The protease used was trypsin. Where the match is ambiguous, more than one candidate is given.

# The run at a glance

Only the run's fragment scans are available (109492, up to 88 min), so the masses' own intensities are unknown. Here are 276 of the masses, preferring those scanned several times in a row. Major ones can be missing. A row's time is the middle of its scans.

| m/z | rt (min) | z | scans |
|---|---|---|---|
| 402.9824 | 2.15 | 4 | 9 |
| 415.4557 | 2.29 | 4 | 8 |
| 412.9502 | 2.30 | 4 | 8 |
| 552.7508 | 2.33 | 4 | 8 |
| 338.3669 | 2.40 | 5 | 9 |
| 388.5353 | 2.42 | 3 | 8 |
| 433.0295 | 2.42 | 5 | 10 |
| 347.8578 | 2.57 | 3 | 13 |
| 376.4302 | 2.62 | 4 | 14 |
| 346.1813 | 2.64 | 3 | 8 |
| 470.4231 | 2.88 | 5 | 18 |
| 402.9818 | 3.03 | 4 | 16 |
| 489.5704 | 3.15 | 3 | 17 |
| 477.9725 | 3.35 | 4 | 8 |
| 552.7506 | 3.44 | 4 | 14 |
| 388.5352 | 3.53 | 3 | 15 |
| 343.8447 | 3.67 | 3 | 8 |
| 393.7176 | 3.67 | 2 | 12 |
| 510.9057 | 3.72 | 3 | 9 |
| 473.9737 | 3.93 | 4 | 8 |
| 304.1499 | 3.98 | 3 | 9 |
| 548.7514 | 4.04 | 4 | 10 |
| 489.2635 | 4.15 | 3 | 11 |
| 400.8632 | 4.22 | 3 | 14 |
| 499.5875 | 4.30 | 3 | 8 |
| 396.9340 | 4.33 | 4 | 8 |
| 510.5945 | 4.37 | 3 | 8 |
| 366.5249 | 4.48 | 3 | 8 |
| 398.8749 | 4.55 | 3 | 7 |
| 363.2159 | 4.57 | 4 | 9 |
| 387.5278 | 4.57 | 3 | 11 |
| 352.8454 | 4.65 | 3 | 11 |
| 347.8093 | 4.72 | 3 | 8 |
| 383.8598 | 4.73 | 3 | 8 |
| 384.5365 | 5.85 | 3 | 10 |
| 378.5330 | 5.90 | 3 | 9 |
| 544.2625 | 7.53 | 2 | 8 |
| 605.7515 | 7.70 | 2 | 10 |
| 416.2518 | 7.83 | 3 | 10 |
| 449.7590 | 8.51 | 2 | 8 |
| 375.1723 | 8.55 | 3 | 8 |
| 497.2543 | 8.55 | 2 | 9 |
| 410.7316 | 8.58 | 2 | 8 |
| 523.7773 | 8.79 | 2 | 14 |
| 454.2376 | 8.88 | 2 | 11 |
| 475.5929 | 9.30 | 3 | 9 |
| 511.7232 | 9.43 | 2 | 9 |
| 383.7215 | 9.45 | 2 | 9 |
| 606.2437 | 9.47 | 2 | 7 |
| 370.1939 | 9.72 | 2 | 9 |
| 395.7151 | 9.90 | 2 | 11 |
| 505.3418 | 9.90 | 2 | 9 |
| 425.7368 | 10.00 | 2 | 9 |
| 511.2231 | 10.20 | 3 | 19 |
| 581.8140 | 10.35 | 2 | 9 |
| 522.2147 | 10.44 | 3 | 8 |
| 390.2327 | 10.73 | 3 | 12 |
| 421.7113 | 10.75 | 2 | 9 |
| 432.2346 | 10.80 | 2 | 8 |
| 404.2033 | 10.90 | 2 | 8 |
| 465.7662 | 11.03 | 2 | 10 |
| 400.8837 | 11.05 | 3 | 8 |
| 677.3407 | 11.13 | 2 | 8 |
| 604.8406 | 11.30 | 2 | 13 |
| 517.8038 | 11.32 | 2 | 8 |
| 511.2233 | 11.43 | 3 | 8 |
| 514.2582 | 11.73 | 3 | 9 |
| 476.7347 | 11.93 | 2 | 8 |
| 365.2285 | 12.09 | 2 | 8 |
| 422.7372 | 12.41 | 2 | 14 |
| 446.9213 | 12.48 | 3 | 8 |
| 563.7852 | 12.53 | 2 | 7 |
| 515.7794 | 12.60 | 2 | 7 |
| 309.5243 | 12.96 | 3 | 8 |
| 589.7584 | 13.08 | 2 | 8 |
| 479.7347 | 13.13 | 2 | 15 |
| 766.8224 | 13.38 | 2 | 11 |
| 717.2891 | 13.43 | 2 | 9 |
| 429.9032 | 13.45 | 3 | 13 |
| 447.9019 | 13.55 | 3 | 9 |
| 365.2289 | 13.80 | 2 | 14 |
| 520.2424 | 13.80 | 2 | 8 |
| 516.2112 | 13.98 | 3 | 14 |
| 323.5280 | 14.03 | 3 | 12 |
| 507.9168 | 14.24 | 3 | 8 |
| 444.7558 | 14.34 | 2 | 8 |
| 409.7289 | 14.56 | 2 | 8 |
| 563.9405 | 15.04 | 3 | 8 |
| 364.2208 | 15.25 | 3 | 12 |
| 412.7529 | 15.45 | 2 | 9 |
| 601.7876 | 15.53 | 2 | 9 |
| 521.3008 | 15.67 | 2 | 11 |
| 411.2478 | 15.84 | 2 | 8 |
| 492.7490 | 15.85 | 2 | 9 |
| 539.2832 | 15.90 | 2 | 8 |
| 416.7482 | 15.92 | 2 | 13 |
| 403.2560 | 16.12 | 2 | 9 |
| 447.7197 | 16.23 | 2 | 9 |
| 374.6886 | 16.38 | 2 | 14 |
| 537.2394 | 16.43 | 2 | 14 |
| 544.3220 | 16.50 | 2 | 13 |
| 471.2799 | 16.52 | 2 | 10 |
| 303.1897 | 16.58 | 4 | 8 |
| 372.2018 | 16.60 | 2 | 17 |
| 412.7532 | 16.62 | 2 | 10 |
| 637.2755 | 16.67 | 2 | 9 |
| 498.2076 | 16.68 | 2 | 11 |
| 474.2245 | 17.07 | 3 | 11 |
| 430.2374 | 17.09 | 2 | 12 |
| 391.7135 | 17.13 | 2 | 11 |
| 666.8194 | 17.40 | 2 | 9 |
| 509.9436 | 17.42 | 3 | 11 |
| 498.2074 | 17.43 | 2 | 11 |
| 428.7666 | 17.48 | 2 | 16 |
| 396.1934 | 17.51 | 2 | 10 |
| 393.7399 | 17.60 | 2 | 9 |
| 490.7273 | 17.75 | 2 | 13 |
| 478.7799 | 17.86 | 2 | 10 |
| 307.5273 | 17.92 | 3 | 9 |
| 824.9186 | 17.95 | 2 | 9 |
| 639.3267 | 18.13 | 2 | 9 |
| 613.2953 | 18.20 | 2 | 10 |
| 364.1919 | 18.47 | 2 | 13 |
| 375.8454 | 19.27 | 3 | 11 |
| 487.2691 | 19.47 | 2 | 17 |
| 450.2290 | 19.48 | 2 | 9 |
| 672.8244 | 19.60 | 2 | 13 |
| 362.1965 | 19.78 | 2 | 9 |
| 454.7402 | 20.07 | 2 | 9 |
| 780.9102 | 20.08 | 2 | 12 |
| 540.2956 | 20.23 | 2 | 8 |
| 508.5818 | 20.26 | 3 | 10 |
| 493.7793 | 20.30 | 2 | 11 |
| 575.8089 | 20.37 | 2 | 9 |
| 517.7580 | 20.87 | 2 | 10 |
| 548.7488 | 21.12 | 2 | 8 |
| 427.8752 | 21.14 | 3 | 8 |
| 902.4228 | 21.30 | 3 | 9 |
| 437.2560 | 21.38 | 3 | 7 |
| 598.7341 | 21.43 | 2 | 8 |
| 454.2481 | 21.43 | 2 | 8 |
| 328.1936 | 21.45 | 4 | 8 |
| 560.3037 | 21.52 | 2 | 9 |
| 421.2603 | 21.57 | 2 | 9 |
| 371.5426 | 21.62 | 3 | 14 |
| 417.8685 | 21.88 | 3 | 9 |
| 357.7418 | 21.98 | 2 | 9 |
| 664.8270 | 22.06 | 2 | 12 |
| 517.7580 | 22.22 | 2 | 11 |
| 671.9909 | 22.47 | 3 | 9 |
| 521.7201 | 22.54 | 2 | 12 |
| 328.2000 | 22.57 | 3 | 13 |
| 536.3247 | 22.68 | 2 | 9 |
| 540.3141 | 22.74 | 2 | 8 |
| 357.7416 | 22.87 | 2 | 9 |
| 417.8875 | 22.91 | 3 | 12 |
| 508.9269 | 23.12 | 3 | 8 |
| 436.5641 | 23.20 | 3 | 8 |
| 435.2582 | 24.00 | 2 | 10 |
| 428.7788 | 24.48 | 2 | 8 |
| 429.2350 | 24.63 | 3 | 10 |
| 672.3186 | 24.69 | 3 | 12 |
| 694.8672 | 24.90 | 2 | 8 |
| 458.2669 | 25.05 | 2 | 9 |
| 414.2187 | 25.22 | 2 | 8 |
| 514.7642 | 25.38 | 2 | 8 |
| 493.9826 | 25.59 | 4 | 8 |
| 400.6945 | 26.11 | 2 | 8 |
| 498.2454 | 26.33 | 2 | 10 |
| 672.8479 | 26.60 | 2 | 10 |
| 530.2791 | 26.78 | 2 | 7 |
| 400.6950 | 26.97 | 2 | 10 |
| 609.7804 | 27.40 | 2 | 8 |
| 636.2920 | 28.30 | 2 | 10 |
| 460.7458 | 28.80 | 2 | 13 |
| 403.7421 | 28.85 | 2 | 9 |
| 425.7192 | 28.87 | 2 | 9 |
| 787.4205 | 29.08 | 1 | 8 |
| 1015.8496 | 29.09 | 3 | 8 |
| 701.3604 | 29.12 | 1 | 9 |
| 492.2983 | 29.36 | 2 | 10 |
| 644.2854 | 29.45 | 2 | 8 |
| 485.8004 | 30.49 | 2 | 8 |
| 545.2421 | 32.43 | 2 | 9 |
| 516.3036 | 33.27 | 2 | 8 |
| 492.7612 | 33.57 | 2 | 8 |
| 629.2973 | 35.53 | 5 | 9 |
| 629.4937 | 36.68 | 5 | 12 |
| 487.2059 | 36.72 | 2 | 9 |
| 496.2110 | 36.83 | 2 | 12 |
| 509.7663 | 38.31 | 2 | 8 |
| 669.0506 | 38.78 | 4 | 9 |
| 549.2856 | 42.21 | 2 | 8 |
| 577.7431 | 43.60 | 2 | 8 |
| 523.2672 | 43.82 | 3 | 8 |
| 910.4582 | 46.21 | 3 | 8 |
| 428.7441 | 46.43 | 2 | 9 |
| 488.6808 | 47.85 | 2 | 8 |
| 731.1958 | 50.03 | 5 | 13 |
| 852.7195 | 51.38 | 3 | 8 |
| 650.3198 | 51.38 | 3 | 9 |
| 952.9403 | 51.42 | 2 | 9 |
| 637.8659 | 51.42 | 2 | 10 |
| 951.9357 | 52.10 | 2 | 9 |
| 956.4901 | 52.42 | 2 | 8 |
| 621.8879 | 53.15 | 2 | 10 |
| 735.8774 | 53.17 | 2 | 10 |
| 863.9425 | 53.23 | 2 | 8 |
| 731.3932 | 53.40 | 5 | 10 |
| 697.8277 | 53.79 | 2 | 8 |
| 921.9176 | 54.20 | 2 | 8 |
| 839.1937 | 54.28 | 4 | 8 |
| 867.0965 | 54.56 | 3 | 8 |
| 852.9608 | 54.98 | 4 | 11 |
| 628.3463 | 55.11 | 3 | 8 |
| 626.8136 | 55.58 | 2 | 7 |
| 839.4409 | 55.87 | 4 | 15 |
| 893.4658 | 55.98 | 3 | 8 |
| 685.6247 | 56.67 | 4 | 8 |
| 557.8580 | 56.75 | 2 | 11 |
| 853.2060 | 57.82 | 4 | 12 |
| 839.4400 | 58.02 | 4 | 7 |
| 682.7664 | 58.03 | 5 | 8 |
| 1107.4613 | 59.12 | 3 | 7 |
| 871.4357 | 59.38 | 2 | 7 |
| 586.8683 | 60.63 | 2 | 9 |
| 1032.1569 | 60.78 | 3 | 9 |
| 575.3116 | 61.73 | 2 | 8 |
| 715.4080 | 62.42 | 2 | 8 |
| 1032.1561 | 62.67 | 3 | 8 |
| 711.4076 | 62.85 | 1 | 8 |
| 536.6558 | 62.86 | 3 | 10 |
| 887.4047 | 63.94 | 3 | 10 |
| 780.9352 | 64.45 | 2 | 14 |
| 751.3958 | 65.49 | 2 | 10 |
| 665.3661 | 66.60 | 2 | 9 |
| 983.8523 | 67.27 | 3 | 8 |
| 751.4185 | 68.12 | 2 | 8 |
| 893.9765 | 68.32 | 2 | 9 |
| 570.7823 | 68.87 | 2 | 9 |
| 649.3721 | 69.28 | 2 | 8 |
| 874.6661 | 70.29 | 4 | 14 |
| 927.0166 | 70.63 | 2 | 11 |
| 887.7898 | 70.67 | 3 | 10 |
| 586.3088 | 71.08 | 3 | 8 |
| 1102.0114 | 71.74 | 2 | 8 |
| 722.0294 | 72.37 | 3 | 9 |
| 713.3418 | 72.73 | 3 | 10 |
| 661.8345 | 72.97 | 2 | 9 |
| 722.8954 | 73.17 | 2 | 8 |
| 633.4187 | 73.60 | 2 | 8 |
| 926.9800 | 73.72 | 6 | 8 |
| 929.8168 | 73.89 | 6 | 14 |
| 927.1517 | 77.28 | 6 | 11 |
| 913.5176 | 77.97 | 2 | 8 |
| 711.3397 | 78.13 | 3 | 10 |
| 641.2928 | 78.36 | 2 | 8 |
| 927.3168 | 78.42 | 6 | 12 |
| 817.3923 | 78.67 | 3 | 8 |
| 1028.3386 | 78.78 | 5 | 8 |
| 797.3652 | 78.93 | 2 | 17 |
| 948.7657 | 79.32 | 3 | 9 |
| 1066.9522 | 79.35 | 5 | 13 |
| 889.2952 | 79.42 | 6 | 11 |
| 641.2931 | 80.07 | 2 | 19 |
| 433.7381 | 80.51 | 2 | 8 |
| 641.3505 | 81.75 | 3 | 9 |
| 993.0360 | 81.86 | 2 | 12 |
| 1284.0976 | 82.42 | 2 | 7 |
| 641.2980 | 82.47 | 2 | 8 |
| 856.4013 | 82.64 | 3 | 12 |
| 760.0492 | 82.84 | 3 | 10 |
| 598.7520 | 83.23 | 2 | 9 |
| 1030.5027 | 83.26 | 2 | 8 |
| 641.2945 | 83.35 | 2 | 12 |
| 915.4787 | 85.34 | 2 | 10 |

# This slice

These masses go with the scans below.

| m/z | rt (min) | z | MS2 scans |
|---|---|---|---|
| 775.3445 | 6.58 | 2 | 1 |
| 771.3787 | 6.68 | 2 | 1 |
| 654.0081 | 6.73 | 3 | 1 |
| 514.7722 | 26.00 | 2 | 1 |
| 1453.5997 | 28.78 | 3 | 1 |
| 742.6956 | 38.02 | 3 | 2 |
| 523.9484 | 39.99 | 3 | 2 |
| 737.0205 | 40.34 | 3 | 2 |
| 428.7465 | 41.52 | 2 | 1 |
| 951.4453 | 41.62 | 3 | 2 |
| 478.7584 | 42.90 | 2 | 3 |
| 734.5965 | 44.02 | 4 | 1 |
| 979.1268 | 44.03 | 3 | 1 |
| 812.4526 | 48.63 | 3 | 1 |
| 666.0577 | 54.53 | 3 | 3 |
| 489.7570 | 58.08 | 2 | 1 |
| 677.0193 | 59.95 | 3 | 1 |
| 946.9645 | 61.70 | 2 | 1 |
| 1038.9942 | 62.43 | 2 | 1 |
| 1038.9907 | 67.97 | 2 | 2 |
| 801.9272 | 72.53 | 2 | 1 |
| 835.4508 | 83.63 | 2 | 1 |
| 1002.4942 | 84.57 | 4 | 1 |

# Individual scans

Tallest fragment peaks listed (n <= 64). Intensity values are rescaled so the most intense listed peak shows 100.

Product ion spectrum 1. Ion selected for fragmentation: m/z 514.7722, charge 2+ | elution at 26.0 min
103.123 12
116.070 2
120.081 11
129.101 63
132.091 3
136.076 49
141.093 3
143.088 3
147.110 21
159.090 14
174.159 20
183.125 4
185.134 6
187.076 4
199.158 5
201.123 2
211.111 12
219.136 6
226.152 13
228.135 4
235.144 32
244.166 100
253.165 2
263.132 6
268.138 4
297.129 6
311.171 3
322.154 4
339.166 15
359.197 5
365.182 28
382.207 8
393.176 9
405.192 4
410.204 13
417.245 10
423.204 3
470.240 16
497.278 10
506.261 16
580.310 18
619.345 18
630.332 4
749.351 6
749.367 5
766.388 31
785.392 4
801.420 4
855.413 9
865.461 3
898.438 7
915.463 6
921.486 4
Proposed sequence: LNQ(-17.03)ALFDPK
Reliability: 0.40
Could also be: LN(-17.03)QALFDPK (prob. 0.30)
Assigned peaks for the first candidate:
- 120.08: immonium F
- 129.10: y1-H2O
- 147.11: y1
- 211.11: b2-NH3
- 228.14: b2
- 244.17: y2
- 311.17: a3
- 339.17: b3
- 359.20: y3
- 382.21: a4
- 393.18: b4-NH3
- 410.20: b4
- 506.26: y4
- 619.35: y5
- 785.39: b7
- 801.42: y7
- 898.44: y8-NH3
- 915.46: y8

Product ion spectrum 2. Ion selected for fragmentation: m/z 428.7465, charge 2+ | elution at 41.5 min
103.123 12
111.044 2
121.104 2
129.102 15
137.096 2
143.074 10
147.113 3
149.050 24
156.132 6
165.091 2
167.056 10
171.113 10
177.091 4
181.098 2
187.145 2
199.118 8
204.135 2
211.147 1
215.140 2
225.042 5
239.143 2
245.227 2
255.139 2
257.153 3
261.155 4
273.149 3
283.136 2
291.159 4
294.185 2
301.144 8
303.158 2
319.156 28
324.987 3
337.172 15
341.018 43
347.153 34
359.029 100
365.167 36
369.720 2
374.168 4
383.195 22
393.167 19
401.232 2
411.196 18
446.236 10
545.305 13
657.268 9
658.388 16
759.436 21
Proposed sequence: PTIVNAGGK
Reliability: 0.90
Could also be: none found
Assigned peaks:
- 129.10: y1-H2O
- 147.11: y1
- 171.11: a2
- 181.10: b2-H2O
- 204.14: y2
- 261.16: y3
- 294.19: b3-H2O
- 446.24: y5
- 545.31: y6
- 658.39: y7
- 759.44: y8

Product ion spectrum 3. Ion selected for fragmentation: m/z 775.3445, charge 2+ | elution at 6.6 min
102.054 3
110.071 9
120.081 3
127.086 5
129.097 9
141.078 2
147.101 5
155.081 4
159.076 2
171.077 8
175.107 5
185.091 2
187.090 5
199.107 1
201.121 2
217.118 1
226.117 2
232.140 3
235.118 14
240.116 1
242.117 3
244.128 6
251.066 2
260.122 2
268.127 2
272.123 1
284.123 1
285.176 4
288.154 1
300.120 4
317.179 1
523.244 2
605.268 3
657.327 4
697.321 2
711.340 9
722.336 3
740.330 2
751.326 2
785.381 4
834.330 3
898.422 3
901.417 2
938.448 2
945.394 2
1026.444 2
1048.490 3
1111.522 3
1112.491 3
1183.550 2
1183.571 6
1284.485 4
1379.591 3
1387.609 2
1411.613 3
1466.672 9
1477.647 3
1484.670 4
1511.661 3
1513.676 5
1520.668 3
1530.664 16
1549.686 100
Proposed sequence: HPSDFGADAQAAM(+15.99)SK selected as M+1
Reliability: 0.35
Could also be: none found
Assigned peaks:
- 110.07: immonium H
- 120.08: immonium F
- 217.12: y2-NH3
- 235.12: b2
- 317.18: y3-CH4SO
- 523.24: y5
- 605.27: y12-H2O^2
- 1026.44: b10
- 1112.49: y11
- 1411.61: y14

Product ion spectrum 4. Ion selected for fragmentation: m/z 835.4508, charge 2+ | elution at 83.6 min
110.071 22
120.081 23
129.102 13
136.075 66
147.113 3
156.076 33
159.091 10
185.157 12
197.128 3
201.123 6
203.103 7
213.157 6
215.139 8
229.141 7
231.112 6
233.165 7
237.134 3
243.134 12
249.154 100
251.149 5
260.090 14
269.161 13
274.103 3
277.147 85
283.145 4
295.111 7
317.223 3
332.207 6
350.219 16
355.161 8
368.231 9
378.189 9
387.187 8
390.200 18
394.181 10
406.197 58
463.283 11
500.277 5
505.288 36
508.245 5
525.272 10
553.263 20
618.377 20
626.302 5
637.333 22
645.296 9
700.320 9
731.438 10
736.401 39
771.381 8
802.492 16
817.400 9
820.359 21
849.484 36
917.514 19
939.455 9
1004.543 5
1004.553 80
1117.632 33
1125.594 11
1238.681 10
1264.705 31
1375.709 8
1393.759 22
Proposed sequence: YLEFISDAIIHVLH
Reliability: 0.99
Could also be: none found
Assigned peaks:
- 110.07: immonium H
- 120.08: immonium F
- 136.08: immonium Y
- 156.08: y1
- 201.12: int(IS)
- 215.14: int(LE-CO)
- 237.13: int(HV)
- 243.13: int(LE)
- 251.15: y2-H2O
- 269.16: y2
- 274.10: int(SDA)
- 350.22: y3-H2O
- 368.23: y3
- 387.19: int(ISDA)
- 390.20: int(LEF)
- 406.20: b3
- 505.29: y4
- 525.27: a4
- 553.26: b4
- 618.38: y5
- 802.49: y7
- 917.51: y8
- 939.46: b8
- 1004.55: y9
- 1117.63: y10
- 1264.71: y11
- 1393.76: y12

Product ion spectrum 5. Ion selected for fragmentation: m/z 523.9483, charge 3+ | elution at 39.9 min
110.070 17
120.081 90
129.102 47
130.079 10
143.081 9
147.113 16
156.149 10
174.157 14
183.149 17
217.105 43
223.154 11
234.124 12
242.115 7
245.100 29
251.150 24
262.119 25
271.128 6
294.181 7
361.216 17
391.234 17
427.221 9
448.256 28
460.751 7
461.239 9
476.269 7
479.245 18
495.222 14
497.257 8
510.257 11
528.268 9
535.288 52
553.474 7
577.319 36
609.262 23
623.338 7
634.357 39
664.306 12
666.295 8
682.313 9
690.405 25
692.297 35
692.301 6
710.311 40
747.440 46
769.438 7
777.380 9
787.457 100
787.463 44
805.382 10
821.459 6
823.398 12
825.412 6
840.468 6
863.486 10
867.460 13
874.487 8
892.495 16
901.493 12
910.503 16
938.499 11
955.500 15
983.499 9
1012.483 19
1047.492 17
Proposed sequence: HLEDNTLLVSGPFK
Reliability: 0.99
Could also be: none found
Assigned peaks:
- 110.07: immonium H
- 120.08: immonium F
- 129.10: y1-H2O
- 147.11: y1
- 223.15: a2
- 242.12: int(SGP)
- 251.15: b2
- 294.18: y2
- 391.23: y3
- 448.26: y4
- 495.22: b4
- 535.29: y5
- 609.26: b5
- 634.36: y6
- 682.31: a6
- 692.30: b6-H2O
- 710.31: b6
- 747.44: y7
- 805.38: b7-H2O
- 823.40: b7
Probable co-eluting peptide: FNPLTDTLK, 2+, precursor 524.79. Ions: b2 262.12, y4 476.27, y5 577.32, y6 690.41, y7 787.46

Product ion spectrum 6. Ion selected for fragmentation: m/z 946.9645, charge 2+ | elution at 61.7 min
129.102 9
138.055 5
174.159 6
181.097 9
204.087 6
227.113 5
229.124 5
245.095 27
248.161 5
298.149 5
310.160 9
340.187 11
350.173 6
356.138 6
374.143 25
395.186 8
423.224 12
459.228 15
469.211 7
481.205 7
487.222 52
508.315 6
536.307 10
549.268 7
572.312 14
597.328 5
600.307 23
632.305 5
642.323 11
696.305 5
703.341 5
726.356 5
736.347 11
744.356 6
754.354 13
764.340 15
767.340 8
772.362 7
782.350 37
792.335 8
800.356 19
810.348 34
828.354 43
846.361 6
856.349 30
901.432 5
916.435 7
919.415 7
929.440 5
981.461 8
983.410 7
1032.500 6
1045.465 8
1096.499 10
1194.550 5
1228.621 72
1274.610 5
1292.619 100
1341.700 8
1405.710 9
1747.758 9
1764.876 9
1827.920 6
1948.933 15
Proposed sequence: M(+15.99)PELIPVLSESMWDTK selected as M+1
Reliability: 0.80
Could also be: MP(+15.99)ELIPVLSESMWDTK selected as M+1 (prob. 0.20)
Assigned peaks for the first candidate:
- 129.10: y1-H2O
- 181.10: b2-CH4SO
- 245.10: b2
- 248.16: y2
- 340.19: int(PEL)
- 423.22: b4-CH4SO
- 459.23: a4
- 469.21: b4-H2O
- 487.22: b4
- 536.31: b5-CH4SO
- 549.27: y4
- 572.31: a5
- 600.31: b5
- 767.34: y6
- 983.41: y8
- 1096.50: y9
- 1274.61: y11-H2O
- 1292.62: y11
- 1405.71: y12

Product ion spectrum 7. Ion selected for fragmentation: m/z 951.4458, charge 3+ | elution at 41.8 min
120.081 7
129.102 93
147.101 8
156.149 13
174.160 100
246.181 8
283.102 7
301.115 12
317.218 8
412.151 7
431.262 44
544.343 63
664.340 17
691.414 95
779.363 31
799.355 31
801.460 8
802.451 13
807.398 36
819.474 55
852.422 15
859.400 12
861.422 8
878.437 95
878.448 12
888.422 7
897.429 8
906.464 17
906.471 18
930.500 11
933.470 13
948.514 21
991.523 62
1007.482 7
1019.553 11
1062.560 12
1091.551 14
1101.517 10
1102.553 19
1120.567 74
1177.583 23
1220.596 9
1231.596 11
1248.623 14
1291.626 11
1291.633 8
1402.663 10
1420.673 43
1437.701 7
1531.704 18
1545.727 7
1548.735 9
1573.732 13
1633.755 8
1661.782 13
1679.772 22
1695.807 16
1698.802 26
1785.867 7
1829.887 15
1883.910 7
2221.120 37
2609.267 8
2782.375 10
Proposed sequence: unidentified

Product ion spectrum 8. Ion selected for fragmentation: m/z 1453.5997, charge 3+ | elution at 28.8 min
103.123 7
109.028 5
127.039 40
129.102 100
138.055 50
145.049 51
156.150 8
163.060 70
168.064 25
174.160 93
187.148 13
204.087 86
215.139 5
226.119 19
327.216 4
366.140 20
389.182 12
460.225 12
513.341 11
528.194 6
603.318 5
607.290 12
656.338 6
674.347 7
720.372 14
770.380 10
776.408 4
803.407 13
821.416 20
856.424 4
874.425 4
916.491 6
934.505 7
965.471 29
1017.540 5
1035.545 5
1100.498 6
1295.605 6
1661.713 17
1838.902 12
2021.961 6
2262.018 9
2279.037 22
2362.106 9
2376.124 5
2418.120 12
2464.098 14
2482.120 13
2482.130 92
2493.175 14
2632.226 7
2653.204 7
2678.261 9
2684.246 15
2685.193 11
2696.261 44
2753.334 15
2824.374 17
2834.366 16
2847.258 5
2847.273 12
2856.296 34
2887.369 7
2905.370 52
Proposed sequence: TLPQYAFITPN(+1864.63)M(+15.99)TNDGHDSNIK selected as M+1
Reliability: 0.90
Could also be: none found
Assigned peaks:
- 129.10: y1-H2O
- 138.06: ox HexNAc fragment
- 168.06: ox HexNAc-2H2O
- 204.09: ox HexNAc
- 215.14: b2
- 366.14: ox HexHexNAc
- 389.18: int(PQY)
- 528.19: ox Hex2HexNAc
- 603.32: b5
- 607.29: int(PQYAF)
- 656.34: b6-H2O
- 674.35: b6
- 720.37: int(PQYAFI)
- 770.38: y7
- 803.41: b7-H2O
- 821.42: b7
- 916.49: b8-H2O
- 934.51: b8
- 1017.54: b9-H2O
- 1035.55: b9
- 1100.50: y10
- 2262.02: y20-NH3
- 2279.04: y20
- 2493.18: Y0
- 2696.26: Y1

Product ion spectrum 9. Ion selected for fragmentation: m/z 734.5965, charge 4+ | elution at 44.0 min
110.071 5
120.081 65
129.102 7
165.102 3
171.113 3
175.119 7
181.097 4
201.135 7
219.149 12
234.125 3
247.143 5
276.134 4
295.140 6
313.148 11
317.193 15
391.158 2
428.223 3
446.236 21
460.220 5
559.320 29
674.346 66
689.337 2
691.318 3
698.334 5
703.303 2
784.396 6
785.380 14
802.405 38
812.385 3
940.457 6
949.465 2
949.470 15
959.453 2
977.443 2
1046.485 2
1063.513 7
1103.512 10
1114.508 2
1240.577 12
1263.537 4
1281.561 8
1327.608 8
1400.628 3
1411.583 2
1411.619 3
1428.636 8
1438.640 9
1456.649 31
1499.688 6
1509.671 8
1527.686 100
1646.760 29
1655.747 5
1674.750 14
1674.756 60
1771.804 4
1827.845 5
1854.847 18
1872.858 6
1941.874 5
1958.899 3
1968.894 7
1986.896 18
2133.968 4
Proposed sequence: FVQDAHELYHSEAFPTNFQDLEAAR
Reliability: 0.99
Could also be: none found
Assigned peaks:
- 110.07: immonium H
- 120.08: immonium F
- 175.12: y1
- 219.15: a2
- 247.14: b2
- 276.13: int(FQ)
- 295.14: int(PTN-H2O)
- 313.15: int(PTN)
- 317.19: y3
- 391.16: int(FQD)
- 428.22: y4-H2O
- 446.24: y4
- 460.22: int(FPTN)
- 559.32: y5
- 674.35: y6
- 703.30: int(PTNFQD)
- 784.40: y7-H2O
- 785.38: y7-NH3
- 802.41: y7
- 940.46: b8
- 949.47: y8
- 1046.49: y9-NH3
- 1063.51: y9
- 1103.51: b9
- 1240.58: b10
- 1327.61: b11
- 1438.64: b12-H2O
- 1456.65: b12
- 1499.69: a13
- 1509.67: b13-H2O
- 1527.69: b13
- 1646.76: a14
- 1674.76: b14
- 1771.80: b15
- 1854.85: b16-H2O
- 1872.86: b16
- 1958.90: a17
- 1968.89: b17-H2O
- 1986.90: b17
- 2133.97: b18

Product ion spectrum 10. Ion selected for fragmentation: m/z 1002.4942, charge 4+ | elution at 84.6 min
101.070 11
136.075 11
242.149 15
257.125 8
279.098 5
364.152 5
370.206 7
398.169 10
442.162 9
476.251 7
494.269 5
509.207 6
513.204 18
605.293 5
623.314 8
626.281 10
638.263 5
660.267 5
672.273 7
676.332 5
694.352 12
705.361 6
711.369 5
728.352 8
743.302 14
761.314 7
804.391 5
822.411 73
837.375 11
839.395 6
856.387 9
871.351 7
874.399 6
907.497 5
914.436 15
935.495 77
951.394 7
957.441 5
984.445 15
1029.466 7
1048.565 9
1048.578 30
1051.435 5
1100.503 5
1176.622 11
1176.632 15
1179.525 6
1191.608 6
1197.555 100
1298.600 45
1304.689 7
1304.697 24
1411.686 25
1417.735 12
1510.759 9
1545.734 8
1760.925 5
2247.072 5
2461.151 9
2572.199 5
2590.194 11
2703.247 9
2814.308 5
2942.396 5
Proposed sequence: IGHSVEAQILQQLEVDYIDESEVLTPADWSEHIDK
Reliability: 0.99
Could also be: none found
Assigned peaks:
- 101.07: immonium Q
- 136.08: immonium Y
- 242.15: int(QI)
- 257.13: int(QQ)
- 279.10: int(DY)
- 370.21: int(LQQ)
- 494.27: b5
- 623.31: b6
- 694.35: b7
- 728.35: y6
- 822.41: b8
- 907.50: a9
- 914.44: y7
- 935.50: b9
- 1029.47: y8
- 1048.58: b10
- 1100.50: y9
- 1176.63: b11
- 1197.56: y10
- 1298.60: y11
- 1304.70: b12
- 1411.69: y12
- 1510.76: y13
- 1760.93: b16
- 2461.15: y21
- 2572.20: y22-H2O
- 2590.19: y22
- 2703.25: y23
- 2814.31: y24-NH3

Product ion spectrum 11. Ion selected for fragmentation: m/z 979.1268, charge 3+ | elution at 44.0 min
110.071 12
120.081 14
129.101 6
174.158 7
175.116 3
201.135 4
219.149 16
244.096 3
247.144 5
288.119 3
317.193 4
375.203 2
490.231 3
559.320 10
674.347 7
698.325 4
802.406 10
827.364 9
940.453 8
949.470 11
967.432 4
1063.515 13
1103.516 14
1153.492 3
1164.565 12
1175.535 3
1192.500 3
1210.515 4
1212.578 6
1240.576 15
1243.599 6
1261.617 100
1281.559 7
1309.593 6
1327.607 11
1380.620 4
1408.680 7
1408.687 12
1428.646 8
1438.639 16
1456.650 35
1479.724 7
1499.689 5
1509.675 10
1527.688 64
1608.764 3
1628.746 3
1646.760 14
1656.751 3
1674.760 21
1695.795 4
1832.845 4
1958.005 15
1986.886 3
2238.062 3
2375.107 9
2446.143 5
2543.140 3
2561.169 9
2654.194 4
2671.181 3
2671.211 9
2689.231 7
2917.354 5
Same neutral mass as scan 9, in a different charge state and at about the same time. Recurring here: that scan's b14, b17, y3, y5, y6, y7, y8 and y9.
Proposed sequence: FVQDAHELYHSEAFPTNFQDLEAAR
Reliability: 0.99
Could also be: none found
Assigned peaks:
- 110.07: immonium H
- 120.08: immonium F
- 219.15: a2
- 247.14: b2
- 288.12: int(SEA)
- 317.19: y3
- 375.20: b3
- 490.23: b4
- 559.32: y5
- 674.35: y6
- 698.33: b6
- 802.41: y7
- 827.36: b7
- 940.45: b8
- 949.47: y8
- 1063.52: y9
- 1103.52: b9
- 1164.57: y10
- 1212.58: a10
- 1240.58: b10
- 1243.60: y11-H2O
- 1261.62: y11
- 1309.59: b11-H2O
- 1327.61: b11
- 1408.69: y12
- 1428.65: a12
- 1438.64: b12-H2O
- 1456.65: b12
- 1479.72: y13
- 1499.69: a13
- 1509.68: b13-H2O
- 1527.69: b13
- 1608.76: y14
- 1646.76: a14
- 1656.75: b14-H2O
- 1674.76: b14
- 1695.80: y15
- 1832.85: y16
- 1986.89: b17
- 2238.06: y19
- 2375.11: y20
- 2446.14: y21
- 2543.14: y22-H2O
- 2561.17: y22
- 2671.21: y23-H2O
- 2689.23: y23

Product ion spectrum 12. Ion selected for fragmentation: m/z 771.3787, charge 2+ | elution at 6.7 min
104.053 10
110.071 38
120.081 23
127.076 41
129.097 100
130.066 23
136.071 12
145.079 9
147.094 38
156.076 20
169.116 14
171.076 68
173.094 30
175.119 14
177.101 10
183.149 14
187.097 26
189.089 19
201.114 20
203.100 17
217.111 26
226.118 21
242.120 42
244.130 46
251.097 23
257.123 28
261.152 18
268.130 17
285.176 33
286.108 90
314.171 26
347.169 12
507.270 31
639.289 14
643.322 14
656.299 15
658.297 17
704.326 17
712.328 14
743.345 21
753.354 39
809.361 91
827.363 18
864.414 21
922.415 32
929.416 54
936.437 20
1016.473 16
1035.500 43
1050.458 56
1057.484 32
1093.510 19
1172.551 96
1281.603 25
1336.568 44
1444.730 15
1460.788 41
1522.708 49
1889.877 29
Proposed sequence: GAAGIHIEDQTSTNK
Reliability: 0.99
Could also be: none found
Assigned peaks:
- 110.07: immonium H
- 244.13: y2-NH3
- 257.12: b4
- 261.15: y2
- 507.27: b6
- 643.32: y11^2
- 864.41: b9
- 922.42: y8
- 1035.50: y9
- 1093.51: b11
- 1172.55: y10
- 1281.60: b13

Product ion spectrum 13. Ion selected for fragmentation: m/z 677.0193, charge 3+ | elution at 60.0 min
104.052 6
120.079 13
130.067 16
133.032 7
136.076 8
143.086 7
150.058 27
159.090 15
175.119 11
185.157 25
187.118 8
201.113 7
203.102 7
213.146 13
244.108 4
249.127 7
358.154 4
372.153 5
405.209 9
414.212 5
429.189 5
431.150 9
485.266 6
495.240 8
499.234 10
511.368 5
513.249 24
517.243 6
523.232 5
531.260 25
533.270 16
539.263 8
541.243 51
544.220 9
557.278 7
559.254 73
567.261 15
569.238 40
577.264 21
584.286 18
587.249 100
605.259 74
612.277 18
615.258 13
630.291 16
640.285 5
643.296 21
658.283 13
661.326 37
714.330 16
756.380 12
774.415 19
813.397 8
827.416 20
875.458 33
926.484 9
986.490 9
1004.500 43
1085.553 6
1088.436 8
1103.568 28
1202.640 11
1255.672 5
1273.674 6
Proposed sequence: IVDDAEIAVVETLQQTER
Reliability: 0.99
Could also be: none found
Assigned peaks:
- 175.12: y1
- 405.21: y3
- 533.27: y4
- 643.30: b6
- 661.33: y5
- 756.38: b7
- 774.42: y6
- 827.42: b8
- 875.46: y7
- 926.48: b9
- 986.49: y8-H2O
- 1004.50: y8
- 1085.55: y9-H2O
- 1103.57: y9
- 1202.64: y10
- 1255.67: y11-H2O
- 1273.67: y11

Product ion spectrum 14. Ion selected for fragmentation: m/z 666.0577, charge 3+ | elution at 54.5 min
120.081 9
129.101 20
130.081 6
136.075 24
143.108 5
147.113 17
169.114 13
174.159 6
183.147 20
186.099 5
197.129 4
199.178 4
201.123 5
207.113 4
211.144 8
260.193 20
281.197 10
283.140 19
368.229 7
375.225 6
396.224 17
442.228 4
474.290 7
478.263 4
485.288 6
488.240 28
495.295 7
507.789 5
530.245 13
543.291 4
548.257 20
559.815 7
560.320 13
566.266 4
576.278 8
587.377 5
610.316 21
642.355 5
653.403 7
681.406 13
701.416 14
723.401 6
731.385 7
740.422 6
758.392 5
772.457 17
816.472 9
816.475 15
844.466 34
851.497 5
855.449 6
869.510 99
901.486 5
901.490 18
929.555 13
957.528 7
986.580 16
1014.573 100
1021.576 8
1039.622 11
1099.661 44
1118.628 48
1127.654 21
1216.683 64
Proposed sequence: ISQRPVYLGLPANLVDLK
Reliability: 0.99
Could also be: none found
Assigned peaks:
- 129.10: y1-H2O
- 136.08: immonium Y
- 147.11: y1
- 197.13: int(PV)
- 201.12: b2
- 211.14: int(LP)
- 260.19: y2
- 283.14: int(PAN)
- 375.23: y3
- 396.22: int(LPAN)
- 442.23: int(NLVD)
- 474.29: y4
- 485.29: b4
- 495.30: int(PANLV)
- 507.79: b9^2
- 587.38: y5
- 610.32: int(PANLVD)
- 681.41: b6
- 701.42: y6
- 772.46: y7
- 816.47: a7
- 844.47: b7
- 851.50: y8-H2O
- 869.51: y8
- 986.58: a9
- 1014.57: b9
- 1039.62: y10
- 1099.66: a10
- 1127.65: b10

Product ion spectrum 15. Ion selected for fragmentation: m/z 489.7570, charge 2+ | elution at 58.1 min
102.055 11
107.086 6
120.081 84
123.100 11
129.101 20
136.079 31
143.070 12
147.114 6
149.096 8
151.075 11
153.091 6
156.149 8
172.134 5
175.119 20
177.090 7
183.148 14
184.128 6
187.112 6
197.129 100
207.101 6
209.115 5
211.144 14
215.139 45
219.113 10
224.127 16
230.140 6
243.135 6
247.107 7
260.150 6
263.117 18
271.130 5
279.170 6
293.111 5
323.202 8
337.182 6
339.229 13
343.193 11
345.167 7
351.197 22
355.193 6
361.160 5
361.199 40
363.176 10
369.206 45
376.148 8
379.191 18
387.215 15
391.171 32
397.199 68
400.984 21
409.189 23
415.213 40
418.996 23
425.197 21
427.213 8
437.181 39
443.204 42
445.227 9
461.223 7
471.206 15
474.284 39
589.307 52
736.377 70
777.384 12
Proposed sequence: ELFDIWR
Reliability: 0.98
Could also be: none found
Assigned peaks:
- 102.06: a1
- 120.08: immonium F
- 175.12: y1
- 215.14: a2
- 243.14: b2
- 361.20: y2
- 474.28: y3
- 589.31: y4
- 736.38: y5

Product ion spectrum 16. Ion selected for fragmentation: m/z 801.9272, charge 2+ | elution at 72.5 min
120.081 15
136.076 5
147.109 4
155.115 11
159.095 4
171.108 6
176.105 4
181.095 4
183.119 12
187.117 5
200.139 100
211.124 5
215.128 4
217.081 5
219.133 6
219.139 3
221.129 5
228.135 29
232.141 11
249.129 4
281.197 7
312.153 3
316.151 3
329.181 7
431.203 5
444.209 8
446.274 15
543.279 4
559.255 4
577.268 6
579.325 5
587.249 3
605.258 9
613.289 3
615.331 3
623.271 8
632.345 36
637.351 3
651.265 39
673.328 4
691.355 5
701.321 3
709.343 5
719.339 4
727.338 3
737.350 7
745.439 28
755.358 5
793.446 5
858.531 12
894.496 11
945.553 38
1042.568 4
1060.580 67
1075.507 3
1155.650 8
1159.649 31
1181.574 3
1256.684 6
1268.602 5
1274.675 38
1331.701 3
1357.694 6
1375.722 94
Proposed sequence: NITDVDSLIWTIGR
Reliability: 0.99
Could also be: none found
Assigned peaks:
- 200.14: a2
- 217.08: int(TD)
- 228.14: b2
- 232.14: y2
- 312.15: b3-NH3
- 316.15: int(TDV)
- 329.18: b3
- 444.21: b4
- 446.27: y4
- 543.28: b5
- 615.33: y5-NH3
- 745.44: y6
- 945.55: y8
- 1042.57: y9-H2O
- 1060.58: y9
- 1159.65: y10
- 1274.68: y11
- 1375.72: y12

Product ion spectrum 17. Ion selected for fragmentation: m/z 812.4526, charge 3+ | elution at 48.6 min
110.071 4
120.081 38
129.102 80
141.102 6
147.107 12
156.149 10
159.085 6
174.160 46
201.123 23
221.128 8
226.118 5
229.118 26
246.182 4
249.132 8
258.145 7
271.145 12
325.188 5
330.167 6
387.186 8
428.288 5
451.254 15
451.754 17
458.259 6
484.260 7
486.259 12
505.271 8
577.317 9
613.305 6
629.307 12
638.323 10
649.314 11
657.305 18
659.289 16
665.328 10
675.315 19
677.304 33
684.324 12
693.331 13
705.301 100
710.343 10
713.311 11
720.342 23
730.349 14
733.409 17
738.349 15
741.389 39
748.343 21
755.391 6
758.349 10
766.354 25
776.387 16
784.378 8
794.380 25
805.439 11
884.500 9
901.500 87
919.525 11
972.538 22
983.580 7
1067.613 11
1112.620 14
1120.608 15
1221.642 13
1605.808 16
Proposed sequence: VETGIIKAGM(+15.99)VVTFAPAGVTTEVK selected as M+1
Reliability: 0.90
Could also be: none found
Assigned peaks:
- 120.08: immonium F
- 129.10: y1-H2O
- 201.12: a2
- 226.12: int(PAG)
- 229.12: b2
- 246.18: y2
- 258.15: int(GVT)
- 325.19: int(PAGV)
- 330.17: b3
- 387.19: b4
- 451.25: y9^2
- 451.75: y9^2 iso1
- 458.26: y4-H2O
- 577.32: y5
- 733.41: y7
- 901.50: y9
- 972.54: y10
- 1605.81: y16-NH3

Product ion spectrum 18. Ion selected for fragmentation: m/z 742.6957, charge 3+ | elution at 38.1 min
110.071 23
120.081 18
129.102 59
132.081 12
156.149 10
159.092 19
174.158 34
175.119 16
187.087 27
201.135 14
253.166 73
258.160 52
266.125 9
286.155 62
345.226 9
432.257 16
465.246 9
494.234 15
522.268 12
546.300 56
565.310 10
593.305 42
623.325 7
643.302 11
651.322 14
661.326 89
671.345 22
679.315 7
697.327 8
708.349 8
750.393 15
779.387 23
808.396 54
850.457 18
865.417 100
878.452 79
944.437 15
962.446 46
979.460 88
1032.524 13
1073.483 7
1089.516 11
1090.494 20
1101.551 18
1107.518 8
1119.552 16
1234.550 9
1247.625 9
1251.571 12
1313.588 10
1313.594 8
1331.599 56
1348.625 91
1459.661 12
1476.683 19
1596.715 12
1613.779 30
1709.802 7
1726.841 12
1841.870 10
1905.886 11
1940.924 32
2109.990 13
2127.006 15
Proposed sequence: VWVDLHGAPGSQNGFDNSGLR
Reliability: 0.99
Could also be: none found
Assigned peaks:
- 110.07: immonium H
- 120.08: immonium F
- 159.09: immonium W
- 175.12: y1
- 258.16: a2
- 266.13: int(HGA)
- 286.16: b2
- 345.23: y3
- 432.26: y4
- 465.25: int(VDLH)
- 546.30: y5
- 661.33: y6
- 750.39: b6
- 808.40: y7
- 850.46: a8
- 865.42: y8
- 878.45: b8
- 979.46: y9
- 1032.52: b10
- 1089.52: y10-H2O
- 1090.49: y10-NH3
- 1101.55: b11-H2O
- 1107.52: y10
- 1119.55: b11
- 1234.55: y12-NH3
- 1247.63: b12
- 1251.57: y12
- 1331.60: y13-NH3
- 1348.63: y13
- 1459.66: y15-NH3
- 1476.68: y15
- 1596.72: y16-NH3
- 1709.80: y17-NH3
- 1726.84: y17
- 1841.87: y18
- 1940.92: y19
- 2109.99: y20-NH3
- 2127.01: y20

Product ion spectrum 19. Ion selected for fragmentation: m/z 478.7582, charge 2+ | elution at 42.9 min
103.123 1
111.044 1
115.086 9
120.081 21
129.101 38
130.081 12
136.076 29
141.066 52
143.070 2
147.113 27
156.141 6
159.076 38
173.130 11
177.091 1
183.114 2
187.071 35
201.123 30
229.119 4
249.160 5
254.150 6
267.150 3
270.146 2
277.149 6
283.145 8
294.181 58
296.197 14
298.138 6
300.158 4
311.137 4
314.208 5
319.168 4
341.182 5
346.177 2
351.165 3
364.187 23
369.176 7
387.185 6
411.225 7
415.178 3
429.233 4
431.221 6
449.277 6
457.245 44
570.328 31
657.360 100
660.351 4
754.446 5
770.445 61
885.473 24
Proposed sequence: ADLSLYFK
Reliability: 0.99
Could also be: none found
Assigned peaks:
- 120.08: immonium F
- 129.10: y1-H2O
- 136.08: immonium Y
- 147.11: y1
- 159.08: a2
- 173.13: int(LS-CO)
- 183.11: int(LS-H2O)
- 187.07: b2
- 201.12: int(LS)
- 229.12: int(DL)
- 283.15: int(YF-CO)
- 294.18: y2
- 296.20: int(LSL-H2O)
- 300.16: b3
- 311.14: int(YF)
- 314.21: int(LSL)
- 346.18: int(SLY-H2O)
- 364.19: int(SLY)
- 369.18: b4-H2O
- 387.19: b4
- 429.23: int(DLSL)
- 457.25: y3
- 570.33: y4
- 657.36: y5
- 770.45: y6
- 885.47: y7

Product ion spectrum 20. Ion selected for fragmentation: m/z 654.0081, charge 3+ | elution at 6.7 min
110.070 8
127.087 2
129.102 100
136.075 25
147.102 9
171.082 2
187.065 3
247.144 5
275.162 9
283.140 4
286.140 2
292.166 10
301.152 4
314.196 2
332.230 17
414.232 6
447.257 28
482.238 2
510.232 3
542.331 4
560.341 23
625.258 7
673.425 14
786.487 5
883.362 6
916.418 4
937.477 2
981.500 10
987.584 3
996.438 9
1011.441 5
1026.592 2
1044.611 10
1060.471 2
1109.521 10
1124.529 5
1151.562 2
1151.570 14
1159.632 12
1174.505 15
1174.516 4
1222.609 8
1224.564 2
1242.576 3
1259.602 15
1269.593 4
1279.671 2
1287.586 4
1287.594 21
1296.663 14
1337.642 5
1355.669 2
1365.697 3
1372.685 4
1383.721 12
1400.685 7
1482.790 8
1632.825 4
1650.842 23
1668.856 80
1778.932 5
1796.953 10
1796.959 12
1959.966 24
Proposed sequence: YKGEVSHDGSNLIIN(+0.98)GKK
Reliability: 0.98
Could also be: none found
Assigned peaks:
- 110.07: immonium H
- 129.10: y1-H2O
- 136.08: immonium Y
- 286.14: int(GEV)
- 292.17: b2
- 301.15: int(N(+0.98)GK)
- 332.23: y3
- 447.26: y4
- 560.34: y5
- 673.43: y6
- 916.42: b8
- 987.58: y9
- 1026.59: y10-H2O
- 1044.61: y10
- 1060.47: b10
- 1159.63: y11
- 1174.52: b11
- 1259.60: a12
- 1269.59: b12-H2O
- 1279.67: y12-NH3
- 1287.59: b12
- 1372.69: a13
- 1383.72: y13
- 1400.69: b13
- 1482.79: y14
- 1650.84: y16-H2O
- 1668.86: y16
- 1778.93: y17-H2O
- 1796.95: y17

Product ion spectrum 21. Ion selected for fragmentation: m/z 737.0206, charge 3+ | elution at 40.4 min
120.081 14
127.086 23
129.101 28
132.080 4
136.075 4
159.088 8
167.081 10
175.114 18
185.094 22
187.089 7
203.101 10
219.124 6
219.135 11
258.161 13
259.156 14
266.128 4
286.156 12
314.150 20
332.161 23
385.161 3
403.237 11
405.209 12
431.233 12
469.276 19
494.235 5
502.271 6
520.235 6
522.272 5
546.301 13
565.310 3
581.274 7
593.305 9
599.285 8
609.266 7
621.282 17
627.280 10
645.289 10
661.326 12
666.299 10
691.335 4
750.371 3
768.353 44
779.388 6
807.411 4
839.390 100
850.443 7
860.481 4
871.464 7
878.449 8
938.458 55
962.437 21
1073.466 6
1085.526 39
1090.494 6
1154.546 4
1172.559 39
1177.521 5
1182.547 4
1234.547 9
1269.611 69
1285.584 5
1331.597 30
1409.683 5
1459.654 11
Compared with scan 18, this peptide measures about 17.03 Da lighter. The peaks in common include that scan's b2, b8, y5 and y6. Moved by the same mass: scan 18's y9 to 962.44, y10 to 1090.49, y12 to 1234.55, y13 to 1331.60, y15 to 1459.65.
Proposed sequence: VWVDLHGAPGSQN(-17.03)GFDNSGLR
Reliability: 0.70
Could also be: none found
Assigned peaks:
- 120.08: immonium F
- 258.16: a2
- 286.16: b2
- 546.30: y5
- 609.27: y12-NH3^2
- 661.33: y6
- 666.30: y13^2
- 807.41: b7
- 878.45: b8
- 962.44: y9
- 1073.47: y10-NH3
- 1090.49: y10
- 1177.52: y11
- 1234.55: y12
- 1331.60: y13
- 1459.65: y15

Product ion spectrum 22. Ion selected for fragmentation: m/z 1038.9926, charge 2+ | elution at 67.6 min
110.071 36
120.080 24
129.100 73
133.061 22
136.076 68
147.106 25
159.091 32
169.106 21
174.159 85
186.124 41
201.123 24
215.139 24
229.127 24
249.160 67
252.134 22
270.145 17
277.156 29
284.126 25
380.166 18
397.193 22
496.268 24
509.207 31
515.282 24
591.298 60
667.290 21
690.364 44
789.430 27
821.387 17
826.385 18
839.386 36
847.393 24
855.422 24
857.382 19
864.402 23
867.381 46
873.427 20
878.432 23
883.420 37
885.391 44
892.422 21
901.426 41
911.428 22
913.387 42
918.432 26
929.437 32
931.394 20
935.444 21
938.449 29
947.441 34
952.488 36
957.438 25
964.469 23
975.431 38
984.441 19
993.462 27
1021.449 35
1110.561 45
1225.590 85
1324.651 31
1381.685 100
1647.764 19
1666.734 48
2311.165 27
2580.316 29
Proposed sequence: YLCEWGVDSAYVVSELDK selected as M+1
Reliability: 0.99
Could also be: none found
Assigned peaks:
- 136.08: immonium Y
- 159.09: immonium W
- 249.16: a2
- 277.16: b2
- 380.17: b3
- 509.21: b4
- 591.30: y5
- 690.36: y6
- 789.43: y7
- 952.49: y8
- 1110.56: y10
- 1225.59: y11
- 1324.65: y12
- 1381.69: y13

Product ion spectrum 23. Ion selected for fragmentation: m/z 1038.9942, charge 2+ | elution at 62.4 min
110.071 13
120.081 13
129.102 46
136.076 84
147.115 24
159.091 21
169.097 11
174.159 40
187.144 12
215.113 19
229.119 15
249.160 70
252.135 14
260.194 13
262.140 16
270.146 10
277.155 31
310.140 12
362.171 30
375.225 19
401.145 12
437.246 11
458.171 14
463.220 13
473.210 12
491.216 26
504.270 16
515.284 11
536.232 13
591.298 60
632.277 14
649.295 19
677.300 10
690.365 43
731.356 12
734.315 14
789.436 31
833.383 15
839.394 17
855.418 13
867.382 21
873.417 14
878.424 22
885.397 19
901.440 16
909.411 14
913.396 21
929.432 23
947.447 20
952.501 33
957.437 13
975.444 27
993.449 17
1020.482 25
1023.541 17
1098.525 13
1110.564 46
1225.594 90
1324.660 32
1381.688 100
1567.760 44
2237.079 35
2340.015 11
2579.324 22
Proposed sequence: YLCEWGVDSAYVVSELDK selected as M+1
Reliability: 0.90
Could also be: none found
Assigned peaks:
- 129.10: y1-H2O
- 136.08: immonium Y
- 147.12: y1
- 159.09: immonium W
- 229.12: int(LD)
- 249.16: a2
- 262.14: y2
- 277.16: b2
- 375.23: y3
- 504.27: y4
- 591.30: y5
- 690.37: y6
- 789.44: y7
- 952.50: y8
- 1023.54: y9
- 1110.56: y10
- 1225.59: y11
- 1324.66: y12
- 1381.69: y13
- 1567.76: y14

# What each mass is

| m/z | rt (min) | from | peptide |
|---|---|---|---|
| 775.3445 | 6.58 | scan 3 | HPSDFGADAQAAM(+15.99)SK selected as M+1 (only a guess) |
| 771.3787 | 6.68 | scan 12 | GAAGIHIEDQTSTNK |
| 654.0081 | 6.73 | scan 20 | YKGEVSHDGSNLIIN(+0.98)GKK |
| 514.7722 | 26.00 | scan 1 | LNQ(-17.03)ALFDPK (only a guess) |
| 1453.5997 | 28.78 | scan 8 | TLPQYAFITPN(+1864.63)M(+15.99)TNDGHDSNIK selected as M+1 |
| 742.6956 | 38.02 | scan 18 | VWVDLHGAPGSQNGFDNSGLR |
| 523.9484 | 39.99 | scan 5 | HLEDNTLLVSGPFK |
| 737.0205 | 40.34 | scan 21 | VWVDLHGAPGSQN(-17.03)GFDNSGLR (uncertain) |
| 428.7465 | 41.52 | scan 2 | PTIVNAGGK |
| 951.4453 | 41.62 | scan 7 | unknown |
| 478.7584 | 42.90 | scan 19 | ADLSLYFK |
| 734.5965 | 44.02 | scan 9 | FVQDAHELYHSEAFPTNFQDLEAAR |
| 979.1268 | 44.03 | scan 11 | FVQDAHELYHSEAFPTNFQDLEAAR |
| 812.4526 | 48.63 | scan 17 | VETGIIKAGM(+15.99)VVTFAPAGVTTEVK selected as M+1 |
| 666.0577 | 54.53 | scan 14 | ISQRPVYLGLPANLVDLK |
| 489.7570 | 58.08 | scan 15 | ELFDIWR |
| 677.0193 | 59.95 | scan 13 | IVDDAEIAVVETLQQTER |
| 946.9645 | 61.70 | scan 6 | M(+15.99)PELIPVLSESMWDTK selected as M+1 (site uncertain) |
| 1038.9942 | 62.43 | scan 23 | YLCEWGVDSAYVVSELDK selected as M+1 |
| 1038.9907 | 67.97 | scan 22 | YLCEWGVDSAYVVSELDK selected as M+1 |
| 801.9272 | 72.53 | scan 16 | NITDVDSLIWTIGR |
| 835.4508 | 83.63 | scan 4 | YLEFISDAIIHVLH |
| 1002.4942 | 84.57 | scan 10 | IGHSVEAQILQQLEVDYIDESEVLTPADWSEHIDK |